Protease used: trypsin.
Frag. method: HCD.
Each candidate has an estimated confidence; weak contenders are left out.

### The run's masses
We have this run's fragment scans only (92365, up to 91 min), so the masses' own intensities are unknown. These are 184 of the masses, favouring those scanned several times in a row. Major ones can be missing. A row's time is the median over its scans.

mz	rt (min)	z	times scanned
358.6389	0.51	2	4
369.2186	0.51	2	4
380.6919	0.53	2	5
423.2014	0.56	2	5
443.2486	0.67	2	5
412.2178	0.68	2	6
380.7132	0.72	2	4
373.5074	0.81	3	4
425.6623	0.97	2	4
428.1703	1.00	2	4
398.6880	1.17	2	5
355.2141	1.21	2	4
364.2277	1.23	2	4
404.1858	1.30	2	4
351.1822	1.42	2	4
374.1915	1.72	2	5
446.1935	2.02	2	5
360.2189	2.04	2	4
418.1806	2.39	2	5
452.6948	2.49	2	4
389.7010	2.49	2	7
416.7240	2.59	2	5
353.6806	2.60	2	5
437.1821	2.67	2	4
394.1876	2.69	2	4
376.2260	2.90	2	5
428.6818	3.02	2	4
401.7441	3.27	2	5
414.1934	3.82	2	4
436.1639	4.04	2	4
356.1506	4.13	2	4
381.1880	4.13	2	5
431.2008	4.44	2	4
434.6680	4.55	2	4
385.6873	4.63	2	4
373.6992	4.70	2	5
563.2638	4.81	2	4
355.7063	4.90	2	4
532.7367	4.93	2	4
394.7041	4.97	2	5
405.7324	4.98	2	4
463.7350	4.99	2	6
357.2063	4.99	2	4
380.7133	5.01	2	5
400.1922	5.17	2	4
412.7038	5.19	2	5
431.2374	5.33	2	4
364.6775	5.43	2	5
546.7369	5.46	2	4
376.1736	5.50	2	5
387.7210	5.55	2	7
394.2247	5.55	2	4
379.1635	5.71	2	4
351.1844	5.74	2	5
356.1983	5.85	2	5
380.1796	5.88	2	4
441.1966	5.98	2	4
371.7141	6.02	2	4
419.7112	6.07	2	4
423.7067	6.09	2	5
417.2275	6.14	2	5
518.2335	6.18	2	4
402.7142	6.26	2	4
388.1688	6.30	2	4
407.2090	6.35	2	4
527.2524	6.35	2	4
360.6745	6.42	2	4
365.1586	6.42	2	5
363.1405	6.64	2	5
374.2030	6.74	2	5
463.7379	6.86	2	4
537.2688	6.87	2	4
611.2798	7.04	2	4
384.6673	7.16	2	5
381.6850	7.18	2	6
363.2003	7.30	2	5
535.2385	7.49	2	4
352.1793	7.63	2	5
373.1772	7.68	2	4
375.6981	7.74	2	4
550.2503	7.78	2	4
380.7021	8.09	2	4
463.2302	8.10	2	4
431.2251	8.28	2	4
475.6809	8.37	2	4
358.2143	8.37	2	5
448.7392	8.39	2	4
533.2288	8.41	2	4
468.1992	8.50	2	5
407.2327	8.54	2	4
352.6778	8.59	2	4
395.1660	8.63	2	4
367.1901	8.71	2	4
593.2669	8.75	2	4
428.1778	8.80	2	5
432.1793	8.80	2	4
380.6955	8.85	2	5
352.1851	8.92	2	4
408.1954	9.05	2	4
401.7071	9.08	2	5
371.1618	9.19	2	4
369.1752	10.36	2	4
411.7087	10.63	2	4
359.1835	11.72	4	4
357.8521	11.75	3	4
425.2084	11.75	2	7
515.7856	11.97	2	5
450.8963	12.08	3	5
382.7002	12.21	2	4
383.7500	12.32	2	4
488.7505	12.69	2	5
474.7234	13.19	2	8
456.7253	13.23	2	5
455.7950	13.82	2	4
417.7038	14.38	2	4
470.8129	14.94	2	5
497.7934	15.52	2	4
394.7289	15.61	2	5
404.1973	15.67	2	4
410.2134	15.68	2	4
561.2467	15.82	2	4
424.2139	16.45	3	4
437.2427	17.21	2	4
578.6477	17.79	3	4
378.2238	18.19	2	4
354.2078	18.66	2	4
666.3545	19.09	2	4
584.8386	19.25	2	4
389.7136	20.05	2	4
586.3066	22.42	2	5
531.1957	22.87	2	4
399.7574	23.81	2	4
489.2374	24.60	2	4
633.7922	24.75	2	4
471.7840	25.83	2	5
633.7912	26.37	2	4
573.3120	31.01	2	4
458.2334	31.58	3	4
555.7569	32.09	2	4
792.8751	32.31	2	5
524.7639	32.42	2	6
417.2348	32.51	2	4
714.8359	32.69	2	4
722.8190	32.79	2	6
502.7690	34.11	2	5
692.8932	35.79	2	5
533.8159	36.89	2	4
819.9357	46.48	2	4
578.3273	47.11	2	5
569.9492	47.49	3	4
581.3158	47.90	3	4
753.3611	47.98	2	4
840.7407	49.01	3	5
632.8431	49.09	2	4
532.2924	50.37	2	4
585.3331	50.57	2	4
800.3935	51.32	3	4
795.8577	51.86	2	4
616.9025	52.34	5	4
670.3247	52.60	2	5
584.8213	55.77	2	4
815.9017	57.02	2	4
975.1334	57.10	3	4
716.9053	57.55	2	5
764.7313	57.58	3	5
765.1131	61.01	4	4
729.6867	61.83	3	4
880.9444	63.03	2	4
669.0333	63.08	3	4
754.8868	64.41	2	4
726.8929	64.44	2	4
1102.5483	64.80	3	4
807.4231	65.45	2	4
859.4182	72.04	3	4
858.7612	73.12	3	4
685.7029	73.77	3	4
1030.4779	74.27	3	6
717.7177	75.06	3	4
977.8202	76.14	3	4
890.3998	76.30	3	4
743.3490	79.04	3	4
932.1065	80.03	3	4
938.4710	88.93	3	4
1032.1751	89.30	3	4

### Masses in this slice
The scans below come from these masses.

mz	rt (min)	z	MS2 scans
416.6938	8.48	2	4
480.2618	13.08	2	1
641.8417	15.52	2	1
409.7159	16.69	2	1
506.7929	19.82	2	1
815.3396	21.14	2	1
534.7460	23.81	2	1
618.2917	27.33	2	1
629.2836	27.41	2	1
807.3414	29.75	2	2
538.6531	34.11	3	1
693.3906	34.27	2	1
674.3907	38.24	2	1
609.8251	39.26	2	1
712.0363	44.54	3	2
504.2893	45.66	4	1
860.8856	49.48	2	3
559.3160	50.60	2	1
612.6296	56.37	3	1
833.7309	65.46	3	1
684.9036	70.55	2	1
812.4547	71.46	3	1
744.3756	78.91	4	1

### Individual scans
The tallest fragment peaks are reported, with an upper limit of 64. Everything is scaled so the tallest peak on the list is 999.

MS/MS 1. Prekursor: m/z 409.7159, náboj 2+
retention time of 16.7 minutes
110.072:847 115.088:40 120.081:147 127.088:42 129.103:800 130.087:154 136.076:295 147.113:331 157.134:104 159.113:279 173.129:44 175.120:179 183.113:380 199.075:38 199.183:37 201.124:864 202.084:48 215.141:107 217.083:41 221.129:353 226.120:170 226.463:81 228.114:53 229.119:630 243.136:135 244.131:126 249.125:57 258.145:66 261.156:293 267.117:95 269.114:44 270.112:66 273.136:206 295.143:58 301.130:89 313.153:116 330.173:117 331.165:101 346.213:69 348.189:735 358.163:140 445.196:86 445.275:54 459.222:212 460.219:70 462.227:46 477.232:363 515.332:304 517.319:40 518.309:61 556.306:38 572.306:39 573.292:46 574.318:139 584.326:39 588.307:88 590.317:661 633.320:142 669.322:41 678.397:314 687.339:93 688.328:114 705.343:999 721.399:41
Peak annotations: 129.103 (y1-18), 130.087 (y1-17), 147.113 (y1), 201.124 (a2), 202.084 (int. SN), 215.141 (int. LE-28), 217.083 (int. ES), 229.119 (b2), 243.136 (int. LE), 244.131 (y2-17), 261.156 (y2), 331.165 (y3-17), 348.189 (y3), 358.163 (int. DLE), 445.196 (int. DLES), 459.222 (y4-18), 477.232 (y4), 572.306 (y5-18), 573.292 (y5-17), 590.317 (y5), 687.339 (y6-18), 705.343 (y6)
Candidates: {"LDLESNK": "confident, 99%"}

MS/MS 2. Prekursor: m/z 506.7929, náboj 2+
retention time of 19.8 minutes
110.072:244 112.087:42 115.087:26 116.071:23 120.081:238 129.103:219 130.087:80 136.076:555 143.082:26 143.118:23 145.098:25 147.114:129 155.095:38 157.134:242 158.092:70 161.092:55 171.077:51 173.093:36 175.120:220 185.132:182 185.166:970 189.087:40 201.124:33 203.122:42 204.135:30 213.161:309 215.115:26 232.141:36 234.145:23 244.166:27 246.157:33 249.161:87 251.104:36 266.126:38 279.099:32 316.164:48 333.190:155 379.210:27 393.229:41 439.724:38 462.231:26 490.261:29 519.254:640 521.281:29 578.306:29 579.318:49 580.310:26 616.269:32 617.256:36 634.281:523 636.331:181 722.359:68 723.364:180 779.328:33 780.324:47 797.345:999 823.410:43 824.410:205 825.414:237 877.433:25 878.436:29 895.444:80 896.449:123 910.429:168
Peak annotations: 110.072 (Imm-H), 129.103 (y1-18), 130.087 (y1-17), 147.114 (y1), 234.145 (y2), 266.126 (b2), 379.210 (b3)
Candidates: {"HQLISLSSK": "fairly confident, 90%"}

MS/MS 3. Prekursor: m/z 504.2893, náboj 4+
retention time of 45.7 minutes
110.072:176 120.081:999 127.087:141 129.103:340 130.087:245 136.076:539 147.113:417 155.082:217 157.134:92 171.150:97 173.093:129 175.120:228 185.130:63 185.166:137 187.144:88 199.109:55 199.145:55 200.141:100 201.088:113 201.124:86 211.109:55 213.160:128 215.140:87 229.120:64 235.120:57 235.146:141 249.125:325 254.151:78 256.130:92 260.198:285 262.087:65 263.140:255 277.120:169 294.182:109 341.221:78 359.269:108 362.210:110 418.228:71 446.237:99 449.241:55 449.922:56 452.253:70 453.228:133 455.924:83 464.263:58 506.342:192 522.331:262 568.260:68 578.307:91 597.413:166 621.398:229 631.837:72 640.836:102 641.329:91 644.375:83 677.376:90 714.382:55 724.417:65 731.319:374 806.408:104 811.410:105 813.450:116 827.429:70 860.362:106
Peak annotations: 110.072 (Imm-H), 120.081 (Imm-F), 127.087 (a2), 129.103 (y1-18), 130.087 (y1-17), 136.076 (Imm-Y), 147.113 (y1), 155.082 (b2), 157.134 (int. AI-28), 173.093 (int. EA-28), 185.130 (int. AI), 185.166 (int. IV-28), 187.144 (int. TI-28), 199.109 (int. TP), 201.088 (int. EA), 213.160 (int. IV), 215.140 (int. TI), 235.120 (int. PH), 235.146 (int. VY-28), 249.125 (int. FE-28), 256.130 (b3), 260.198 (y2), 263.140 (int. VY), 277.120 (int. FE), 359.269 (y3), 362.210 (int. VYV), 452.253 (b5-18), 464.263 (int. PHTK), 522.331 (y4), 621.398 (y5), 631.837 (b12-18(2+)), 640.836 (b12(2+)), 724.417 (y12(2+))
Candidates: {"PGTITPHTKFEAIVYVLK": "tentative, 50%", "PGTITPHTKFEALVYVLK": "tentative, 50%"}
I/L variants: identical fragment masses.

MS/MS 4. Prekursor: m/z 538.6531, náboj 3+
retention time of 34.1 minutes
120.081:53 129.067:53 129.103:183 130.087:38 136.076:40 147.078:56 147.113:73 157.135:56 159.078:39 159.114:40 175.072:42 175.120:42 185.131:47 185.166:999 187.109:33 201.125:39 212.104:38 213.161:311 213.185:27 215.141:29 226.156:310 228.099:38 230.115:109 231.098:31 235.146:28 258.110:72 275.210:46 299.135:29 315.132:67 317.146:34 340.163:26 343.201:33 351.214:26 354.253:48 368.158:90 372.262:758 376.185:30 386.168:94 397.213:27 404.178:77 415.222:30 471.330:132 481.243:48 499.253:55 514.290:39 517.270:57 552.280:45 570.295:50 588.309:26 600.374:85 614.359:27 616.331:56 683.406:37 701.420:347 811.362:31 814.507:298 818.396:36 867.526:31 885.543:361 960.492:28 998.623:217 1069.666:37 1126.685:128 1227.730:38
Peak annotations: 129.067 (int. GA), 129.103 (y1-18), 130.087 (y1-17), 147.078 (int. SS-28), 147.113 (y1), 157.135 (int. AL-28), 159.078 (int. TG), 159.114 (int. VS-28), 175.072 (int. SS), 185.131 (int. AL), 185.166 (a2), 187.109 (int. VS), 212.104 (int. TGA-18), 213.161 (b2), 215.141 (int. LT), 226.156 (int. PK), 230.115 (int. TGA), 231.098 (int. TE), 275.210 (y2), 317.146 (int. STGA), 343.201 (int. TGAL), 351.214 (y6(2+)), 354.253 (y3-18), 372.262 (y3), 415.222 (int. ALTE), 471.330 (y4), 600.374 (y5), 616.331 (b7), 683.406 (y6-18), 701.420 (y6), 814.507 (y7), 867.526 (y8-18), 885.543 (y8), 998.623 (y9), 1069.666 (y10), 1126.685 (y11), 1227.730 (y12)
Candidates: {"IVSSTGALALTEVPKK": "confident, 99%"}

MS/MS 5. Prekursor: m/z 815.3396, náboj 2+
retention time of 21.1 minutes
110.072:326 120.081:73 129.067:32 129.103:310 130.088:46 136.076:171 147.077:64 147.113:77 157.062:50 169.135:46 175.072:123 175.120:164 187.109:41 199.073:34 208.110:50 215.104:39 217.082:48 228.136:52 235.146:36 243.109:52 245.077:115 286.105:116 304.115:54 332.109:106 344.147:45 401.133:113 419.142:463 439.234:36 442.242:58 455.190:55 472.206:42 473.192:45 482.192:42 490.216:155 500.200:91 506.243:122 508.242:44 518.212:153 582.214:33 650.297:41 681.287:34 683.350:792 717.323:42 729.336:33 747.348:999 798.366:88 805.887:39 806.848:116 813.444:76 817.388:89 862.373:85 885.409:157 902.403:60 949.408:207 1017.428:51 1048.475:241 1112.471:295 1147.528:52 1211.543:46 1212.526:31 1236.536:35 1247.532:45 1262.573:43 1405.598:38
Peak annotations: 136.076 (Imm-Y), 147.077 (a2), 157.062 (b2-18), 175.072 (b2), 175.120 (y1), 187.109 (int. DV-28), 199.073 (int. SE-18), 215.104 (int. DV), 217.082 (int. SE), 245.077 (int. ED), 286.105 (b3-18), 304.115 (b3), 332.109 (int. SED), 344.147 (int. EDV), 401.133 (b4-18), 419.142 (b4), 442.242 (y4-64), 490.216 (a5), 500.200 (b5-18), 506.243 (y4), 518.212 (b5), 650.297 (y6), 683.350 (y7-64), 729.336 (y7-18), 747.348 (y7), 862.373 (y8), 885.409 (y9-64), 949.408 (y9), 1048.475 (y10-64), 1112.471 (y10), 1211.543 (y11), 1262.573 (y12-64)
Candidates: {"SSEDVYSDPGSPM[+15.9949]SR": "confident, 99%"}

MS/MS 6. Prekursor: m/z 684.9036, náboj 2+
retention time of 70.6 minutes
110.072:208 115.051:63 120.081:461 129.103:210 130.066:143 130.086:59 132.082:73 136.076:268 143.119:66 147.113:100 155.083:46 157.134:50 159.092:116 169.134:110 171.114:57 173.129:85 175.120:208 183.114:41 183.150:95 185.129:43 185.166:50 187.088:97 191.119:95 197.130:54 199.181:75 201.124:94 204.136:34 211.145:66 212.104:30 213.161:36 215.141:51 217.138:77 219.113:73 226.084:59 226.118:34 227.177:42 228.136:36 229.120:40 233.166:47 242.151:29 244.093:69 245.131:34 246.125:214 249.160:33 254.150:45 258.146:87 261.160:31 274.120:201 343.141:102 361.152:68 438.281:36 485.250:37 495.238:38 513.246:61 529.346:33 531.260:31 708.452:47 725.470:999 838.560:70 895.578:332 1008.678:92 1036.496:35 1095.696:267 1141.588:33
Peak annotations: 143.119 (int. LG-28), 157.134 (int. LA-28), 159.092 (Imm-W), 169.134 (int. PV-28), 171.114 (int. LG), 173.129 (int. SL-28), 175.120 (y1), 183.114 (int. SL-18), 183.150 (int. IP-28), 185.129 (int. LA), 197.130 (int. PV), 201.124 (int. SL), 211.145 (int. IP), 242.151 (int. GLA), 246.125 (a2), 254.150 (int. PVG), 258.146 (int. SLG), 274.120 (b2), 343.141 (b3-18), 361.152 (b3), 513.246 (b5-18), 529.346 (y5), 531.260 (b5), 708.452 (y7-17), 725.470 (y7), 838.560 (y8), 895.578 (y9), 1095.696 (y11)
Candidates: {"SWSLGIPVGLAIR": "fairly confident, 90%", "SWSLGIPVGIALR": "doubtful, 5%", "SWSLGIPVGIAIR": "doubtful, 5%"}
I/L variants: identical fragment masses.

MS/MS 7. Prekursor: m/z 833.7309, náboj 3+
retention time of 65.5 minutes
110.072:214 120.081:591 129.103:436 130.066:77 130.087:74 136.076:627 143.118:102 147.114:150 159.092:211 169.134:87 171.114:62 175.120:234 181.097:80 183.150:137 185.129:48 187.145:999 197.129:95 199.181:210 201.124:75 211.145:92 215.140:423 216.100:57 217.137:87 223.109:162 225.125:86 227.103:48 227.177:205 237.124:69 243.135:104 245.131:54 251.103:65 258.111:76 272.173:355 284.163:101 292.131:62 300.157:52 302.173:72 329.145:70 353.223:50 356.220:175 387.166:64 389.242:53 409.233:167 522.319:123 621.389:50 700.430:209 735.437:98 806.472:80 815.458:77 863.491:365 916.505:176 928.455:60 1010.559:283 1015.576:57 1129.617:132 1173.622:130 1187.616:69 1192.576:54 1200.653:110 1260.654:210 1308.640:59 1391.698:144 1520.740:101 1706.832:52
Peak annotations: 110.072 (Imm-H), 120.081 (Imm-F), 136.076 (Imm-Y), 159.092 (Imm-W), 175.120 (y1), 187.145 (a2), 197.129 (b2-18), 201.124 (int. LS), 215.140 (b2), 223.109 (int. SY-28), 251.103 (int. SY), 258.111 (int. QE), 272.173 (y2), 284.163 (b3-18), 292.131 (int. YQ), 302.173 (b3), 329.145 (int. QEA), 387.166 (int. EAW), 409.233 (y3), 522.319 (y4), 621.389 (y5), 735.437 (y6), 806.472 (y7), 863.491 (y8), 1010.559 (y9), 1173.622 (y10), 1260.654 (y11), 1391.698 (y12), 1520.740 (y13), 1706.832 (y14)
Candidates: {"TLSYQEAWEMSYFGANVLHPR": "confident, 99%"}

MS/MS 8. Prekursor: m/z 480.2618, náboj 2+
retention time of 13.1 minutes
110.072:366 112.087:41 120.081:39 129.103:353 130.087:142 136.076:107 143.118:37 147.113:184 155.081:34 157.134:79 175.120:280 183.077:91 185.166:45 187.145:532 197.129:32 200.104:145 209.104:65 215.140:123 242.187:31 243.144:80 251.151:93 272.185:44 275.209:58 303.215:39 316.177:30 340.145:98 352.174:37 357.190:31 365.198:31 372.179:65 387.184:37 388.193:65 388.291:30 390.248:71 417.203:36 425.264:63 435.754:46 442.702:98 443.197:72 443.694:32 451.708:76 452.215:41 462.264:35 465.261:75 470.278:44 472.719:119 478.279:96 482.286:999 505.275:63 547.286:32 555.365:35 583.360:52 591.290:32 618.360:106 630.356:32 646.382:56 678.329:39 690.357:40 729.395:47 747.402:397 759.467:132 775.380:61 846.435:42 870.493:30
Peak annotations: 112.087 (Imm-R-17), 129.103 (y1-18), 130.087 (y1-17), 147.113 (y1), 157.134 (a2), 303.215 (y2), 547.286 (y4), 846.435 (y7)
Candidates: {"LALDDERK": "leaning, 75%"}

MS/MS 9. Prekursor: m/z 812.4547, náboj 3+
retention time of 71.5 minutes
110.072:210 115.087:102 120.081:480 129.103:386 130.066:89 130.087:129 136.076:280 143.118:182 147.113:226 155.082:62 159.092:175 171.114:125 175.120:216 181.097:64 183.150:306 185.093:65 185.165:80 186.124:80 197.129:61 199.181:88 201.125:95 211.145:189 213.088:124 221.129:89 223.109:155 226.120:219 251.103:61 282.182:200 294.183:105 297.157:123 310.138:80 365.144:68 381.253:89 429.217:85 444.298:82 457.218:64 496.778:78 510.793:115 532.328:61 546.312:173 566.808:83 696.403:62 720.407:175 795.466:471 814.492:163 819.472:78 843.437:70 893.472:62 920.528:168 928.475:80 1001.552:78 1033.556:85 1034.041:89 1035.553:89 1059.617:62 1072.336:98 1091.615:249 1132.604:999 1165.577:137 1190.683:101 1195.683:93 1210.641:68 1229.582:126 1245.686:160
Peak annotations: 120.081 (Imm-F), 175.120 (y1), 297.157 (int. PQA), 381.253 (int. AVLP), 444.298 (y4), 510.793 (b9(2+)), 546.312 (b10(2+)), 566.808 (y10(2+)), 696.403 (b6), 720.407 (y6), 795.466 (b7), 819.472 (y7), 920.528 (y8), 1035.553 (y9), 1091.615 (b10), 1132.604 (y10), 1190.683 (b11), 1245.686 (y11)
Candidates: {"KPVEIEVPQAVLPDTVFEAVVR": "confident, 99%"}

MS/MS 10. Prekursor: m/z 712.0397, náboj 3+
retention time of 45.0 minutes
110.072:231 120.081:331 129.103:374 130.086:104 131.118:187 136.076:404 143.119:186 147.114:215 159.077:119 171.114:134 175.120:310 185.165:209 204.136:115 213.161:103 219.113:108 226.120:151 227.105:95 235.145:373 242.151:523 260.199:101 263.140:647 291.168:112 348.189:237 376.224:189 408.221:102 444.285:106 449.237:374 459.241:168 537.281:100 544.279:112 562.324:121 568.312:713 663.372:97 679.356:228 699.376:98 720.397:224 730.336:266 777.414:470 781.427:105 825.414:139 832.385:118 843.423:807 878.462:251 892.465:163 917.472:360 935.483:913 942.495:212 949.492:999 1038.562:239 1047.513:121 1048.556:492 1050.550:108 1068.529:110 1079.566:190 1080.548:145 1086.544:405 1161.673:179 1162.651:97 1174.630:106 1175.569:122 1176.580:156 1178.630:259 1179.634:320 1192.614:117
Peak annotations: 129.103 (y1-18), 130.086 (y1-17), 143.119 (int. GI-28), 147.114 (y1), 159.077 (int. GT), 171.114 (int. GI), 185.165 (int. LV-28), 204.136 (y2), 213.161 (int. LV), 291.168 (y3), 348.189 (y4), 449.237 (y5), 459.241 (y11-18(2+)), 544.279 (b6), 562.324 (y6), 663.372 (y7), 679.356 (b15(2+)), 720.397 (y8), 730.336 (b8), 777.414 (y9), 825.414 (b9-18), 843.423 (b9), 878.462 (y10), 917.472 (y11-18), 935.483 (y11), 942.495 (b10), 1048.556 (y12), 1068.529 (b12-18), 1086.544 (b12), 1192.614 (y14)
Candidates: {"GSN[+0.9840]GKVDALVSGIGTGGTITGSGK": "fairly confident, 90%"}

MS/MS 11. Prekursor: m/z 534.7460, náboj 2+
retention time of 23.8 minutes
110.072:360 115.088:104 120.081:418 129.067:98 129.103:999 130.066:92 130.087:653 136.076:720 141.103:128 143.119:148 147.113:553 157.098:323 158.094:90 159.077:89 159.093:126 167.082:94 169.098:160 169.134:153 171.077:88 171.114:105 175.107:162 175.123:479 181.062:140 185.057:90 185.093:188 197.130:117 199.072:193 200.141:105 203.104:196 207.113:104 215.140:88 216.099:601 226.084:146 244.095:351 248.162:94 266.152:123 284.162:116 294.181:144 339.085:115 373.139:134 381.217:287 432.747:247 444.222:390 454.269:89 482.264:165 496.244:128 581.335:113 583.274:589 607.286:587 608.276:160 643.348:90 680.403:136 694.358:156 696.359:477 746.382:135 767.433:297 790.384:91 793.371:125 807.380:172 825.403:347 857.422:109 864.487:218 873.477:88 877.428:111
Peak annotations: 120.081 (Imm-F), 129.103 (y1-18), 130.087 (y1-17), 147.113 (y1), 216.099 (a2), 226.084 (b2-18), 244.095 (b2), 294.181 (y2), 373.139 (b3), 381.217 (y3), 496.244 (y4), 583.274 (y5), 696.359 (y6), 807.380 (y7-18), 825.403 (y7)
Candidates: {"NEEISDSFK": "confident, 99%"}
Likely co-fragmented peptide: TTPSVVAYTK (2+, m/z 533.79): 203.104 (b2), 248.162 (y2), 482.264 (y4), 581.335 (y5), 680.403 (y6), 767.433 (y7), 864.487 (y8)

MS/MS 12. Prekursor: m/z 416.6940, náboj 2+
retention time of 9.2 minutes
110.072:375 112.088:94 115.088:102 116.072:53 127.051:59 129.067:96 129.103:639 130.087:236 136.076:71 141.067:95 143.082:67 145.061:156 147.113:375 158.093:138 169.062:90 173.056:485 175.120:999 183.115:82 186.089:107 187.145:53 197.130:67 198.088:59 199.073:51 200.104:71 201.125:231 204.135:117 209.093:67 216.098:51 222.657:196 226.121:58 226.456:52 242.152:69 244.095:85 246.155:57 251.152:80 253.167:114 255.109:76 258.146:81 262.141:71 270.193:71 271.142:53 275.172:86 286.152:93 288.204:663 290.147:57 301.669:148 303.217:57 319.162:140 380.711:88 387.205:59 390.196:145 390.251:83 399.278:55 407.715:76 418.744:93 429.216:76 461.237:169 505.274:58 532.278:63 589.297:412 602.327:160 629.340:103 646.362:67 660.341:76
Peak annotations: 129.103 (y1-18), 130.087 (y1-17), 145.061 (a2), 147.113 (y1), 173.056 (b2), 186.089 (int. GAG), 200.104 (int. AGA), 216.098 (a3), 244.095 (b3), 262.141 (y2), 271.142 (int. AGAA), 319.162 (y3), 390.196 (y4), 461.237 (y5), 532.278 (y6), 589.297 (y7), 660.341 (y8)
Candidates: {"DGAGAAAGDK": "confident, 99%"}

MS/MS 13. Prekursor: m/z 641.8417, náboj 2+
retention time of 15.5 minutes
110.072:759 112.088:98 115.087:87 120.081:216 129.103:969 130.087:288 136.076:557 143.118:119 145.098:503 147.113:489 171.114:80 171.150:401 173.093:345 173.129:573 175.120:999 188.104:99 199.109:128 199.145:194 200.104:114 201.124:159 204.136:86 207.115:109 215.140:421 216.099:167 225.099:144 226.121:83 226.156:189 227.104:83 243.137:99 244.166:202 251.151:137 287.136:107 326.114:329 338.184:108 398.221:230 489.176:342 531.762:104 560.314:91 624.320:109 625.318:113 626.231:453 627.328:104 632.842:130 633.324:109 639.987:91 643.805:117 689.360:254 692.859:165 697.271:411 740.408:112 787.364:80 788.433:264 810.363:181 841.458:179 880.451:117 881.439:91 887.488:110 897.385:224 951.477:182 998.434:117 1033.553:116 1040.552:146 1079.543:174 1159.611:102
Peak annotations: 110.072 (Imm-H), 129.103 (y1-18), 130.087 (y1-17), 147.113 (y1), 215.140 (a2), 243.137 (b2), 338.184 (int. ISH), 627.328 (y6), 632.842 (parent-18(2+)), 633.324 (parent-17(2+)), 740.408 (y7), 841.458 (y8), 880.451 (b8), 951.477 (b9), 1040.552 (y10)
Candidates: {"EIAQTISHAANK": "confident, 99%"}

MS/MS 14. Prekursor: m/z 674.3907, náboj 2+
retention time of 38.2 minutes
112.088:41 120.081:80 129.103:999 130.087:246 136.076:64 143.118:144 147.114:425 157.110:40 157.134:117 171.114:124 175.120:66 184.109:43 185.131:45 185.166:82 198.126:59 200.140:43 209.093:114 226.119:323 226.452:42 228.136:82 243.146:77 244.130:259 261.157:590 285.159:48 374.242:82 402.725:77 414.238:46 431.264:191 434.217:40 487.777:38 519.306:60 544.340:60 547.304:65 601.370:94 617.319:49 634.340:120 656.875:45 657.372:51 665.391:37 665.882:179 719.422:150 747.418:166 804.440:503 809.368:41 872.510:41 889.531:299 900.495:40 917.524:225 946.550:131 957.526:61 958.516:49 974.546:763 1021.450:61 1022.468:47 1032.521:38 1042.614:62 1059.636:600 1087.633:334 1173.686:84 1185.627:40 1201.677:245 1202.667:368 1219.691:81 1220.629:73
Peak annotations: 112.088 (Imm-R-17), 129.103 (y1-18), 130.087 (y1-17), 136.076 (Imm-Y), 143.118 (int. LG-28), 147.114 (y1), 171.114 (int. LG), 200.140 (int. NL-28), 228.136 (int. NL), 243.146 (y2-18), 244.130 (y2-17), 261.157 (y2), 285.159 (int. GLN), 374.242 (y3), 402.725 (b7(2+)), 414.238 (y4-17), 431.264 (y4), 434.217 (b3), 487.777 (b9(2+)), 519.306 (a4), 547.304 (b4), 601.370 (y6), 634.340 (b5), 665.391 (parent-18(2+)), 665.882 (parent-17(2+)), 719.422 (a6), 747.418 (b6), 804.440 (b7), 889.531 (a8), 900.495 (b8-17), 917.524 (b8), 946.550 (a9), 957.526 (b9-17), 974.546 (b9), 1059.636 (a10), 1087.633 (b10), 1173.686 (a11), 1201.677 (b11)
Candidates: {"RYNLSLGLGLNK": "confident, 99%"}

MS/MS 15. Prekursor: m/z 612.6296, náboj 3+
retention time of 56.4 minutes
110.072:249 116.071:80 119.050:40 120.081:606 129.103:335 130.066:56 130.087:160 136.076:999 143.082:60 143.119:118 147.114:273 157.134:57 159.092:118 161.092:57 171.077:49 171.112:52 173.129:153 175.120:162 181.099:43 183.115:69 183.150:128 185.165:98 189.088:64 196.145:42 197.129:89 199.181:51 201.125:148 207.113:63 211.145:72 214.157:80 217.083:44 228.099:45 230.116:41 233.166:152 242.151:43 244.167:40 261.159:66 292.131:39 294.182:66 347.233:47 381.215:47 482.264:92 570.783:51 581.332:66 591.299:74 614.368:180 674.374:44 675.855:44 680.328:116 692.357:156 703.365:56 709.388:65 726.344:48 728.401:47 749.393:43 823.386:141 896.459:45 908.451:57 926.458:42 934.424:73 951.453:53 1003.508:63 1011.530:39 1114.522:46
Peak annotations: 129.103 (y1-18), 130.087 (y1-17), 136.076 (Imm-Y), 147.114 (y1), 161.092 (a2), 171.077 (b2-18), 189.088 (b2), 228.099 (b3-18), 347.233 (y3), 591.299 (y5), 692.357 (y6), 823.386 (y7), 934.424 (y8-17), 951.453 (y8), 1114.522 (y9)
Candidates: {"STGISLYYQMTDESLK": "confident, 99%"}

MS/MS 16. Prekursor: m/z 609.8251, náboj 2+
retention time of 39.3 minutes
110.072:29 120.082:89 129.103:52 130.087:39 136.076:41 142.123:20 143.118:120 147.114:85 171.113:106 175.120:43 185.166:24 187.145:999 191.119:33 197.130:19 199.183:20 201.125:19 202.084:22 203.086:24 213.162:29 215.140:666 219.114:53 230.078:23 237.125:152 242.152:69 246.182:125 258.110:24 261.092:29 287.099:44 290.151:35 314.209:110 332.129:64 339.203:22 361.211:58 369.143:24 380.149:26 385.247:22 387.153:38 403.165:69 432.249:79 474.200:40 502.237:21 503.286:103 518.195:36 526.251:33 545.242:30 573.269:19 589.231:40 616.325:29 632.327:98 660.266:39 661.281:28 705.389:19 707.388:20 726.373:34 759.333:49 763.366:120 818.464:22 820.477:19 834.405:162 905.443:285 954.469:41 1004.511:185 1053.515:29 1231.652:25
Peak annotations: 129.103 (y1-18), 130.087 (y1-17), 143.118 (int. VA-28), 147.114 (y1), 171.113 (int. VA), 185.166 (int. LV-28), 187.145 (a2), 197.130 (b2-18), 203.086 (int. AM), 213.162 (int. LV), 215.140 (b2), 242.152 (int. VAA), 246.182 (y2), 258.110 (int. AAD), 261.092 (int. ME), 314.209 (b3), 332.129 (int. AME), 361.211 (y3), 385.247 (b4), 387.153 (int. EAAD), 403.165 (int. AAME), 432.249 (y4), 503.286 (y5), 632.327 (y6), 763.366 (y7), 834.405 (y8), 905.443 (y9), 1004.511 (y10)
Candidates: {"TLVAAMEAADVK": "confident, 99%"}

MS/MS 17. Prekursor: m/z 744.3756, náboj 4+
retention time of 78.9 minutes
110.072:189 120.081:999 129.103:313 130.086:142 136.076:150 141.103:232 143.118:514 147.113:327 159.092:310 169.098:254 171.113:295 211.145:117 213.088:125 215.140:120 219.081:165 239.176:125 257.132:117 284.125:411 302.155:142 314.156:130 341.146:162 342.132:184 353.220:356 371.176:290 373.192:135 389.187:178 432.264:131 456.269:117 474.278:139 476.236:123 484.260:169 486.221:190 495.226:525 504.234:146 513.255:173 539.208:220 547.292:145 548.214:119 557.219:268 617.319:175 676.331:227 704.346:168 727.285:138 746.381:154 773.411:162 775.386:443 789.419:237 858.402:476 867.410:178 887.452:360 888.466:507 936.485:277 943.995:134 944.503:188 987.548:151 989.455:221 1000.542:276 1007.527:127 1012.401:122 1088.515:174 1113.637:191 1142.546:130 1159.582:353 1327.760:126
Peak annotations: 110.072 (Imm-H), 120.081 (Imm-F), 257.132 (y4(2+)), 342.132 (int. PDE), 373.192 (b7(2+)), 476.236 (a5), 486.221 (b5-18), 495.226 (b9(2+)), 504.234 (b5), 513.255 (y4), 617.319 (b6), 773.411 (y6), 887.452 (y7), 943.995 (y16(2+)), 944.503 (y16(2+) iso1), 989.455 (b9), 1000.542 (y8), 1088.515 (b10), 1113.637 (y9), 1327.760 (y11)
Candidates: {"HTGHAIQEDVPDEFATLLLNFISHNR": "fairly confident, 90%"}

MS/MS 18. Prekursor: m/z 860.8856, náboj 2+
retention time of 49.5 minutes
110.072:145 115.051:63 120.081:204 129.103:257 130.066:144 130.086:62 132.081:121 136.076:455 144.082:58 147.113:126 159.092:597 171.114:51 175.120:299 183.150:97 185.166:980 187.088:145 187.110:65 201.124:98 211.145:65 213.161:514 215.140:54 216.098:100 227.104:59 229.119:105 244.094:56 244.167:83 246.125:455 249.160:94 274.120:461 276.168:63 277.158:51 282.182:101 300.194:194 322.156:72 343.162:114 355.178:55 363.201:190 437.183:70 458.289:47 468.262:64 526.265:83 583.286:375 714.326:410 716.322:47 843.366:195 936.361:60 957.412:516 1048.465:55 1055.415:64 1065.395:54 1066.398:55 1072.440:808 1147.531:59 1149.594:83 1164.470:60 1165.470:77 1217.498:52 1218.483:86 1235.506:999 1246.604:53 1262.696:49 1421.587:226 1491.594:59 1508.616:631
Peak annotations: 136.076 (Imm-Y), 159.092 (Imm-W), 175.120 (y1), 185.166 (a2), 187.110 (int. VS), 213.161 (b2), 216.098 (int. NE-28), 244.094 (int. NE), 246.125 (int. SW-28), 274.120 (int. SW), 276.168 (y2), 282.182 (b3-18), 300.194 (b3), 363.201 (y3), 437.183 (int. SWY), 468.262 (b4-18), 526.265 (y4), 583.286 (y5), 714.326 (y6), 843.366 (y7), 957.412 (y8), 1055.415 (y9-17), 1072.440 (y9), 1217.498 (y10-18), 1218.483 (y10-17), 1235.506 (y10), 1421.587 (y11), 1491.594 (y12-17), 1508.616 (y12)
Candidates: {"LVSWYDNEMGYSTR": "confident, 99%"}

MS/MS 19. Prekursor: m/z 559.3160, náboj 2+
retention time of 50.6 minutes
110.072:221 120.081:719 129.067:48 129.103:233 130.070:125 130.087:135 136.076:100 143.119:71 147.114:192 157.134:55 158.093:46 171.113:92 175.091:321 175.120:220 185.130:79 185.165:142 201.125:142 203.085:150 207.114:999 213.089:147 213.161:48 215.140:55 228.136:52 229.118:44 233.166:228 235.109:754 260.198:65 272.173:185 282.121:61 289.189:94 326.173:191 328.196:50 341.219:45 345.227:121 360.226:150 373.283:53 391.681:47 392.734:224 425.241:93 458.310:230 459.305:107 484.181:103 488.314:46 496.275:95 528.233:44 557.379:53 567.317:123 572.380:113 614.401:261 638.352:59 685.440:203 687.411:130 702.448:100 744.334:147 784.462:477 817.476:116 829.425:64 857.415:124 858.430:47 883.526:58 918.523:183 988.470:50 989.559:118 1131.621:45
Peak annotations: 120.081 (Imm-F), 129.103 (y1-18), 130.087 (y1-17), 143.119 (int. VA-28), 147.114 (y1), 171.113 (int. VA), 185.165 (int. LV-28), 201.125 (y2-17), 207.114 (a2), 213.089 (int. PD), 213.161 (int. LV), 229.118 (int. DL), 235.109 (b2), 289.189 (y3), 326.173 (int. PDL), 360.226 (y4), 392.734 (y8(2+)), 425.241 (int. VPDL), 567.317 (int. PDLVAA), 572.380 (y6), 687.411 (y7), 784.462 (y8), 883.526 (y9)
Candidates: {"SFVPDLVAAAK": "confident, 99%"}

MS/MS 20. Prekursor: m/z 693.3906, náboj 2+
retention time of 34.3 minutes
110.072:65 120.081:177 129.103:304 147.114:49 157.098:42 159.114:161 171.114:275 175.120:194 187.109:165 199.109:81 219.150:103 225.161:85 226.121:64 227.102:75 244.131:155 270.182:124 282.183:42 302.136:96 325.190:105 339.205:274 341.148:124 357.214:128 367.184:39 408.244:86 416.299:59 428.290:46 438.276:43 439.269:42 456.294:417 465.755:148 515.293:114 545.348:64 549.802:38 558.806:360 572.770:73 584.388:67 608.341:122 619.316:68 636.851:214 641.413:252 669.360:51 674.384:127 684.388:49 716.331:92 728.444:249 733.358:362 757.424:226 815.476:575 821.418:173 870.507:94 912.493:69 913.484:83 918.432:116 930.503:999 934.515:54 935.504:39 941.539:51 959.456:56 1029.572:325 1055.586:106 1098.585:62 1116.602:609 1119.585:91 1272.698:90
Peak annotations: 129.103 (int. GV-28), 157.098 (int. GV), 159.114 (int. VS-28), 171.114 (b2), 175.120 (y1), 187.109 (int. VS), 226.121 (int. GVS-18), 244.131 (int. GVS), 270.182 (b3), 282.183 (int. PAL), 302.136 (int. SVD), 339.205 (b4-18), 357.214 (b4), 408.244 (y8(2+)), 438.276 (b5-18), 439.269 (y4-17), 456.294 (y4), 465.755 (b10(2+)), 515.293 (y10(2+)), 558.806 (y11(2+)), 584.388 (y5), 608.341 (y12(2+)), 636.851 (y13(2+)), 641.413 (y6), 684.388 (parent-18(2+)), 728.444 (y7), 815.476 (y8), 913.484 (y9-17), 1029.572 (y10), 1098.585 (b12), 1116.602 (y11), 1272.698 (y13)
Candidates: {"IGVSVDSSGKPALR": "confident, 99%"}

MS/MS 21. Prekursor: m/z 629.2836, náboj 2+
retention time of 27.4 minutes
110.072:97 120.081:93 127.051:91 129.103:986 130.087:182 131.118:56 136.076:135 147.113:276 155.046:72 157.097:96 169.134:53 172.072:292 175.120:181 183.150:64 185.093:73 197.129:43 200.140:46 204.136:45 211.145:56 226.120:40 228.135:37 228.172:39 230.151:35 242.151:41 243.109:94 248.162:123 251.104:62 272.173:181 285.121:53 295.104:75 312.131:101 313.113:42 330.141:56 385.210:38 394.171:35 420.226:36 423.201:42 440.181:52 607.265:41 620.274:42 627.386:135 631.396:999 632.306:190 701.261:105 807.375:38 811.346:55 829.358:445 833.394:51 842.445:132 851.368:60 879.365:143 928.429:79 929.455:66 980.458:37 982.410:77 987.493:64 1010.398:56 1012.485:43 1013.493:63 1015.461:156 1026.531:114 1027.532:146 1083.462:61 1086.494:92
Peak annotations: 129.103 (y1-18), 130.087 (y1-17), 147.113 (y1), 155.046 (b2-17), 172.072 (b2), 230.151 (y2-18), 243.109 (b3), 248.162 (y2), 312.131 (b4-18), 313.113 (b4-17), 330.141 (b4), 620.274 (parent-18(2+)), 811.346 (y7-18), 829.358 (y7), 851.368 (a9), 879.365 (b9), 928.429 (y8), 982.410 (a10), 1010.398 (b10), 1015.461 (y9), 1086.494 (y10)
Candidates: {"GNASVPAMEMTK and a sodium ion in place of a proton (+21.982 Da), position not fixed by the fragments": "fairly confident, 90%"}

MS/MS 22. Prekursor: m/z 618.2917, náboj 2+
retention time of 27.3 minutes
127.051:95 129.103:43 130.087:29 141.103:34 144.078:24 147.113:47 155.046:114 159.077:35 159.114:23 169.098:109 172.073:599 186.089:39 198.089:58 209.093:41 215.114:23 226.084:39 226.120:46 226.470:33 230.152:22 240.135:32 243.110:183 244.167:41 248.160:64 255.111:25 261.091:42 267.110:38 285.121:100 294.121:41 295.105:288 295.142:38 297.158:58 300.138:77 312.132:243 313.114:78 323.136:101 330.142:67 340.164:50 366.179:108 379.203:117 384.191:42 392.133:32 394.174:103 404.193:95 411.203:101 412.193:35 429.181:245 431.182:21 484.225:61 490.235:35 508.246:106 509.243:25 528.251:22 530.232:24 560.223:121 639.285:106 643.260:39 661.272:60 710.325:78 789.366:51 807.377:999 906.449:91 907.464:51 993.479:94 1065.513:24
Against scan 21, this peptide measures about 21.98 Da lighter. Shared peaks include scan 21's b2, b3, b4, y1 and y2. Moved by the same mass: that scan's y7 to 807.377, y8 to 906.449, y9 to 993.479.
Peak annotations: 129.103 (y1-18), 130.087 (y1-17), 141.103 (int. PA-28), 144.078 (a2), 147.113 (y1), 155.046 (b2-17), 159.077 (int. AS), 169.098 (int. PA), 172.073 (b2), 186.089 (int. NA), 215.114 (a3), 226.084 (b3-17), 230.152 (y2-18), 243.110 (b3), 248.160 (y2), 261.091 (int. ME), 300.138 (int. PAM), 312.132 (b4-18), 313.114 (b4-17), 330.142 (b4), 379.203 (y3), 392.133 (int. MEM), 404.193 (y7(2+)), 411.203 (b5-18), 429.181 (int. PAME), 490.235 (y4-18), 508.246 (y4), 509.243 (b6-17), 560.223 (int. PAMEM), 639.285 (y5), 661.272 (int. PAMEMT), 710.325 (y6), 789.366 (y7-18), 807.377 (y7), 906.449 (y8), 993.479 (y9)
Candidates: {"GNASVPAMEMTK": "confident, 99%"}

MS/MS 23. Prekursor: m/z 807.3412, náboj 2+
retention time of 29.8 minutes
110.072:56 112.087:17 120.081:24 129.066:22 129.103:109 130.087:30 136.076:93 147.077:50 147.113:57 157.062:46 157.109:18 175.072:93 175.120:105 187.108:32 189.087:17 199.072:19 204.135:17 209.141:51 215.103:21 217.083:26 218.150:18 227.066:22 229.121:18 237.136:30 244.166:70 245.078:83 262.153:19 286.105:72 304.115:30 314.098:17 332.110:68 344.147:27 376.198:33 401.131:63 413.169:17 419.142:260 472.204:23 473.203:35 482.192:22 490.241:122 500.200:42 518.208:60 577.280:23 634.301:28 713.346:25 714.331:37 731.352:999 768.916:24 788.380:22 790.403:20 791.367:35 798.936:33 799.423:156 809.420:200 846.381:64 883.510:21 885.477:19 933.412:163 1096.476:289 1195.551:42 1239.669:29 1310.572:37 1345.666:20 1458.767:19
Against scan 5, the neutral mass is about 16.00 Da lighter. Recurring here: that scan's b2, b3, b4, b5 and y1. Shifted by that mass: that scan's y4 to 490.241, y6 to 634.301, y7 to 731.352, y8 to 846.381, y9 to 933.412.
Peak annotations: 112.087 (Imm-R-17), 136.076 (Imm-Y), 147.077 (a2), 157.062 (b2-18), 157.109 (y1-18), 175.072 (b2), 175.120 (y1), 187.108 (int. DV-28), 189.087 (int. SE-28), 199.072 (int. SE-18), 215.103 (int. DV), 217.083 (int. SE), 227.066 (int. ED-18), 245.078 (int. ED), 262.153 (y2), 286.105 (b3-18), 304.115 (b3), 314.098 (int. SED-18), 332.110 (int. SED), 344.147 (int. EDV), 401.131 (b4-18), 419.142 (b4), 490.241 (y4), 500.200 (b5-18), 518.208 (b5), 577.280 (y5), 634.301 (y6), 713.346 (y7-18), 714.331 (y7-17), 731.352 (y7), 846.381 (y8), 933.412 (y9), 1096.476 (y10), 1195.551 (y11), 1310.572 (y12)
Candidates: {"SSEDVYSDPGSPMSR": "confident, 99%"}

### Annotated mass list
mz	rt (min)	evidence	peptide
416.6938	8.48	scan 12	DGAGAAAGDK
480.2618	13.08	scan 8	LALDDERK (uncertain)
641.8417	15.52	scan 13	EIAQTISHAANK
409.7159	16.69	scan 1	LDLESNK
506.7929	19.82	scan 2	HQLISLSSK
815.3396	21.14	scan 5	SSEDVYSDPGSPM[+15.9949]SR
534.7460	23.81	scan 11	NEEISDSFK
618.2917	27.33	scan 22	GNASVPAMEMTK
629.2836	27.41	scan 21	GNASVPAMEMTK with a sodium ion in place of a proton (+21.982 Da); the site is not settled
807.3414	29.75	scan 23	SSEDVYSDPGSPMSR
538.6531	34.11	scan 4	IVSSTGALALTEVPKK
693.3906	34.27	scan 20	IGVSVDSSGKPALR
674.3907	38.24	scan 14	RYNLSLGLGLNK
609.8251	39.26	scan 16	TLVAAMEAADVK
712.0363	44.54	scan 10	GSN[+0.9840]GKVDALVSGIGTGGTITGSGK
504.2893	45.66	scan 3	PGTITPHTKFEAIVYVLK (I or L uncertain)
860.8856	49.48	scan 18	LVSWYDNEMGYSTR
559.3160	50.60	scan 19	SFVPDLVAAAK
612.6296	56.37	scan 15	STGISLYYQMTDESLK
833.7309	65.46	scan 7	TLSYQEAWEMSYFGANVLHPR
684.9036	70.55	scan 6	SWSLGIPVGLAIR
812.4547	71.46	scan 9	KPVEIEVPQAVLPDTVFEAVVR
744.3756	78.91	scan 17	HTGHAIQEDVPDEFATLLLNFISHNR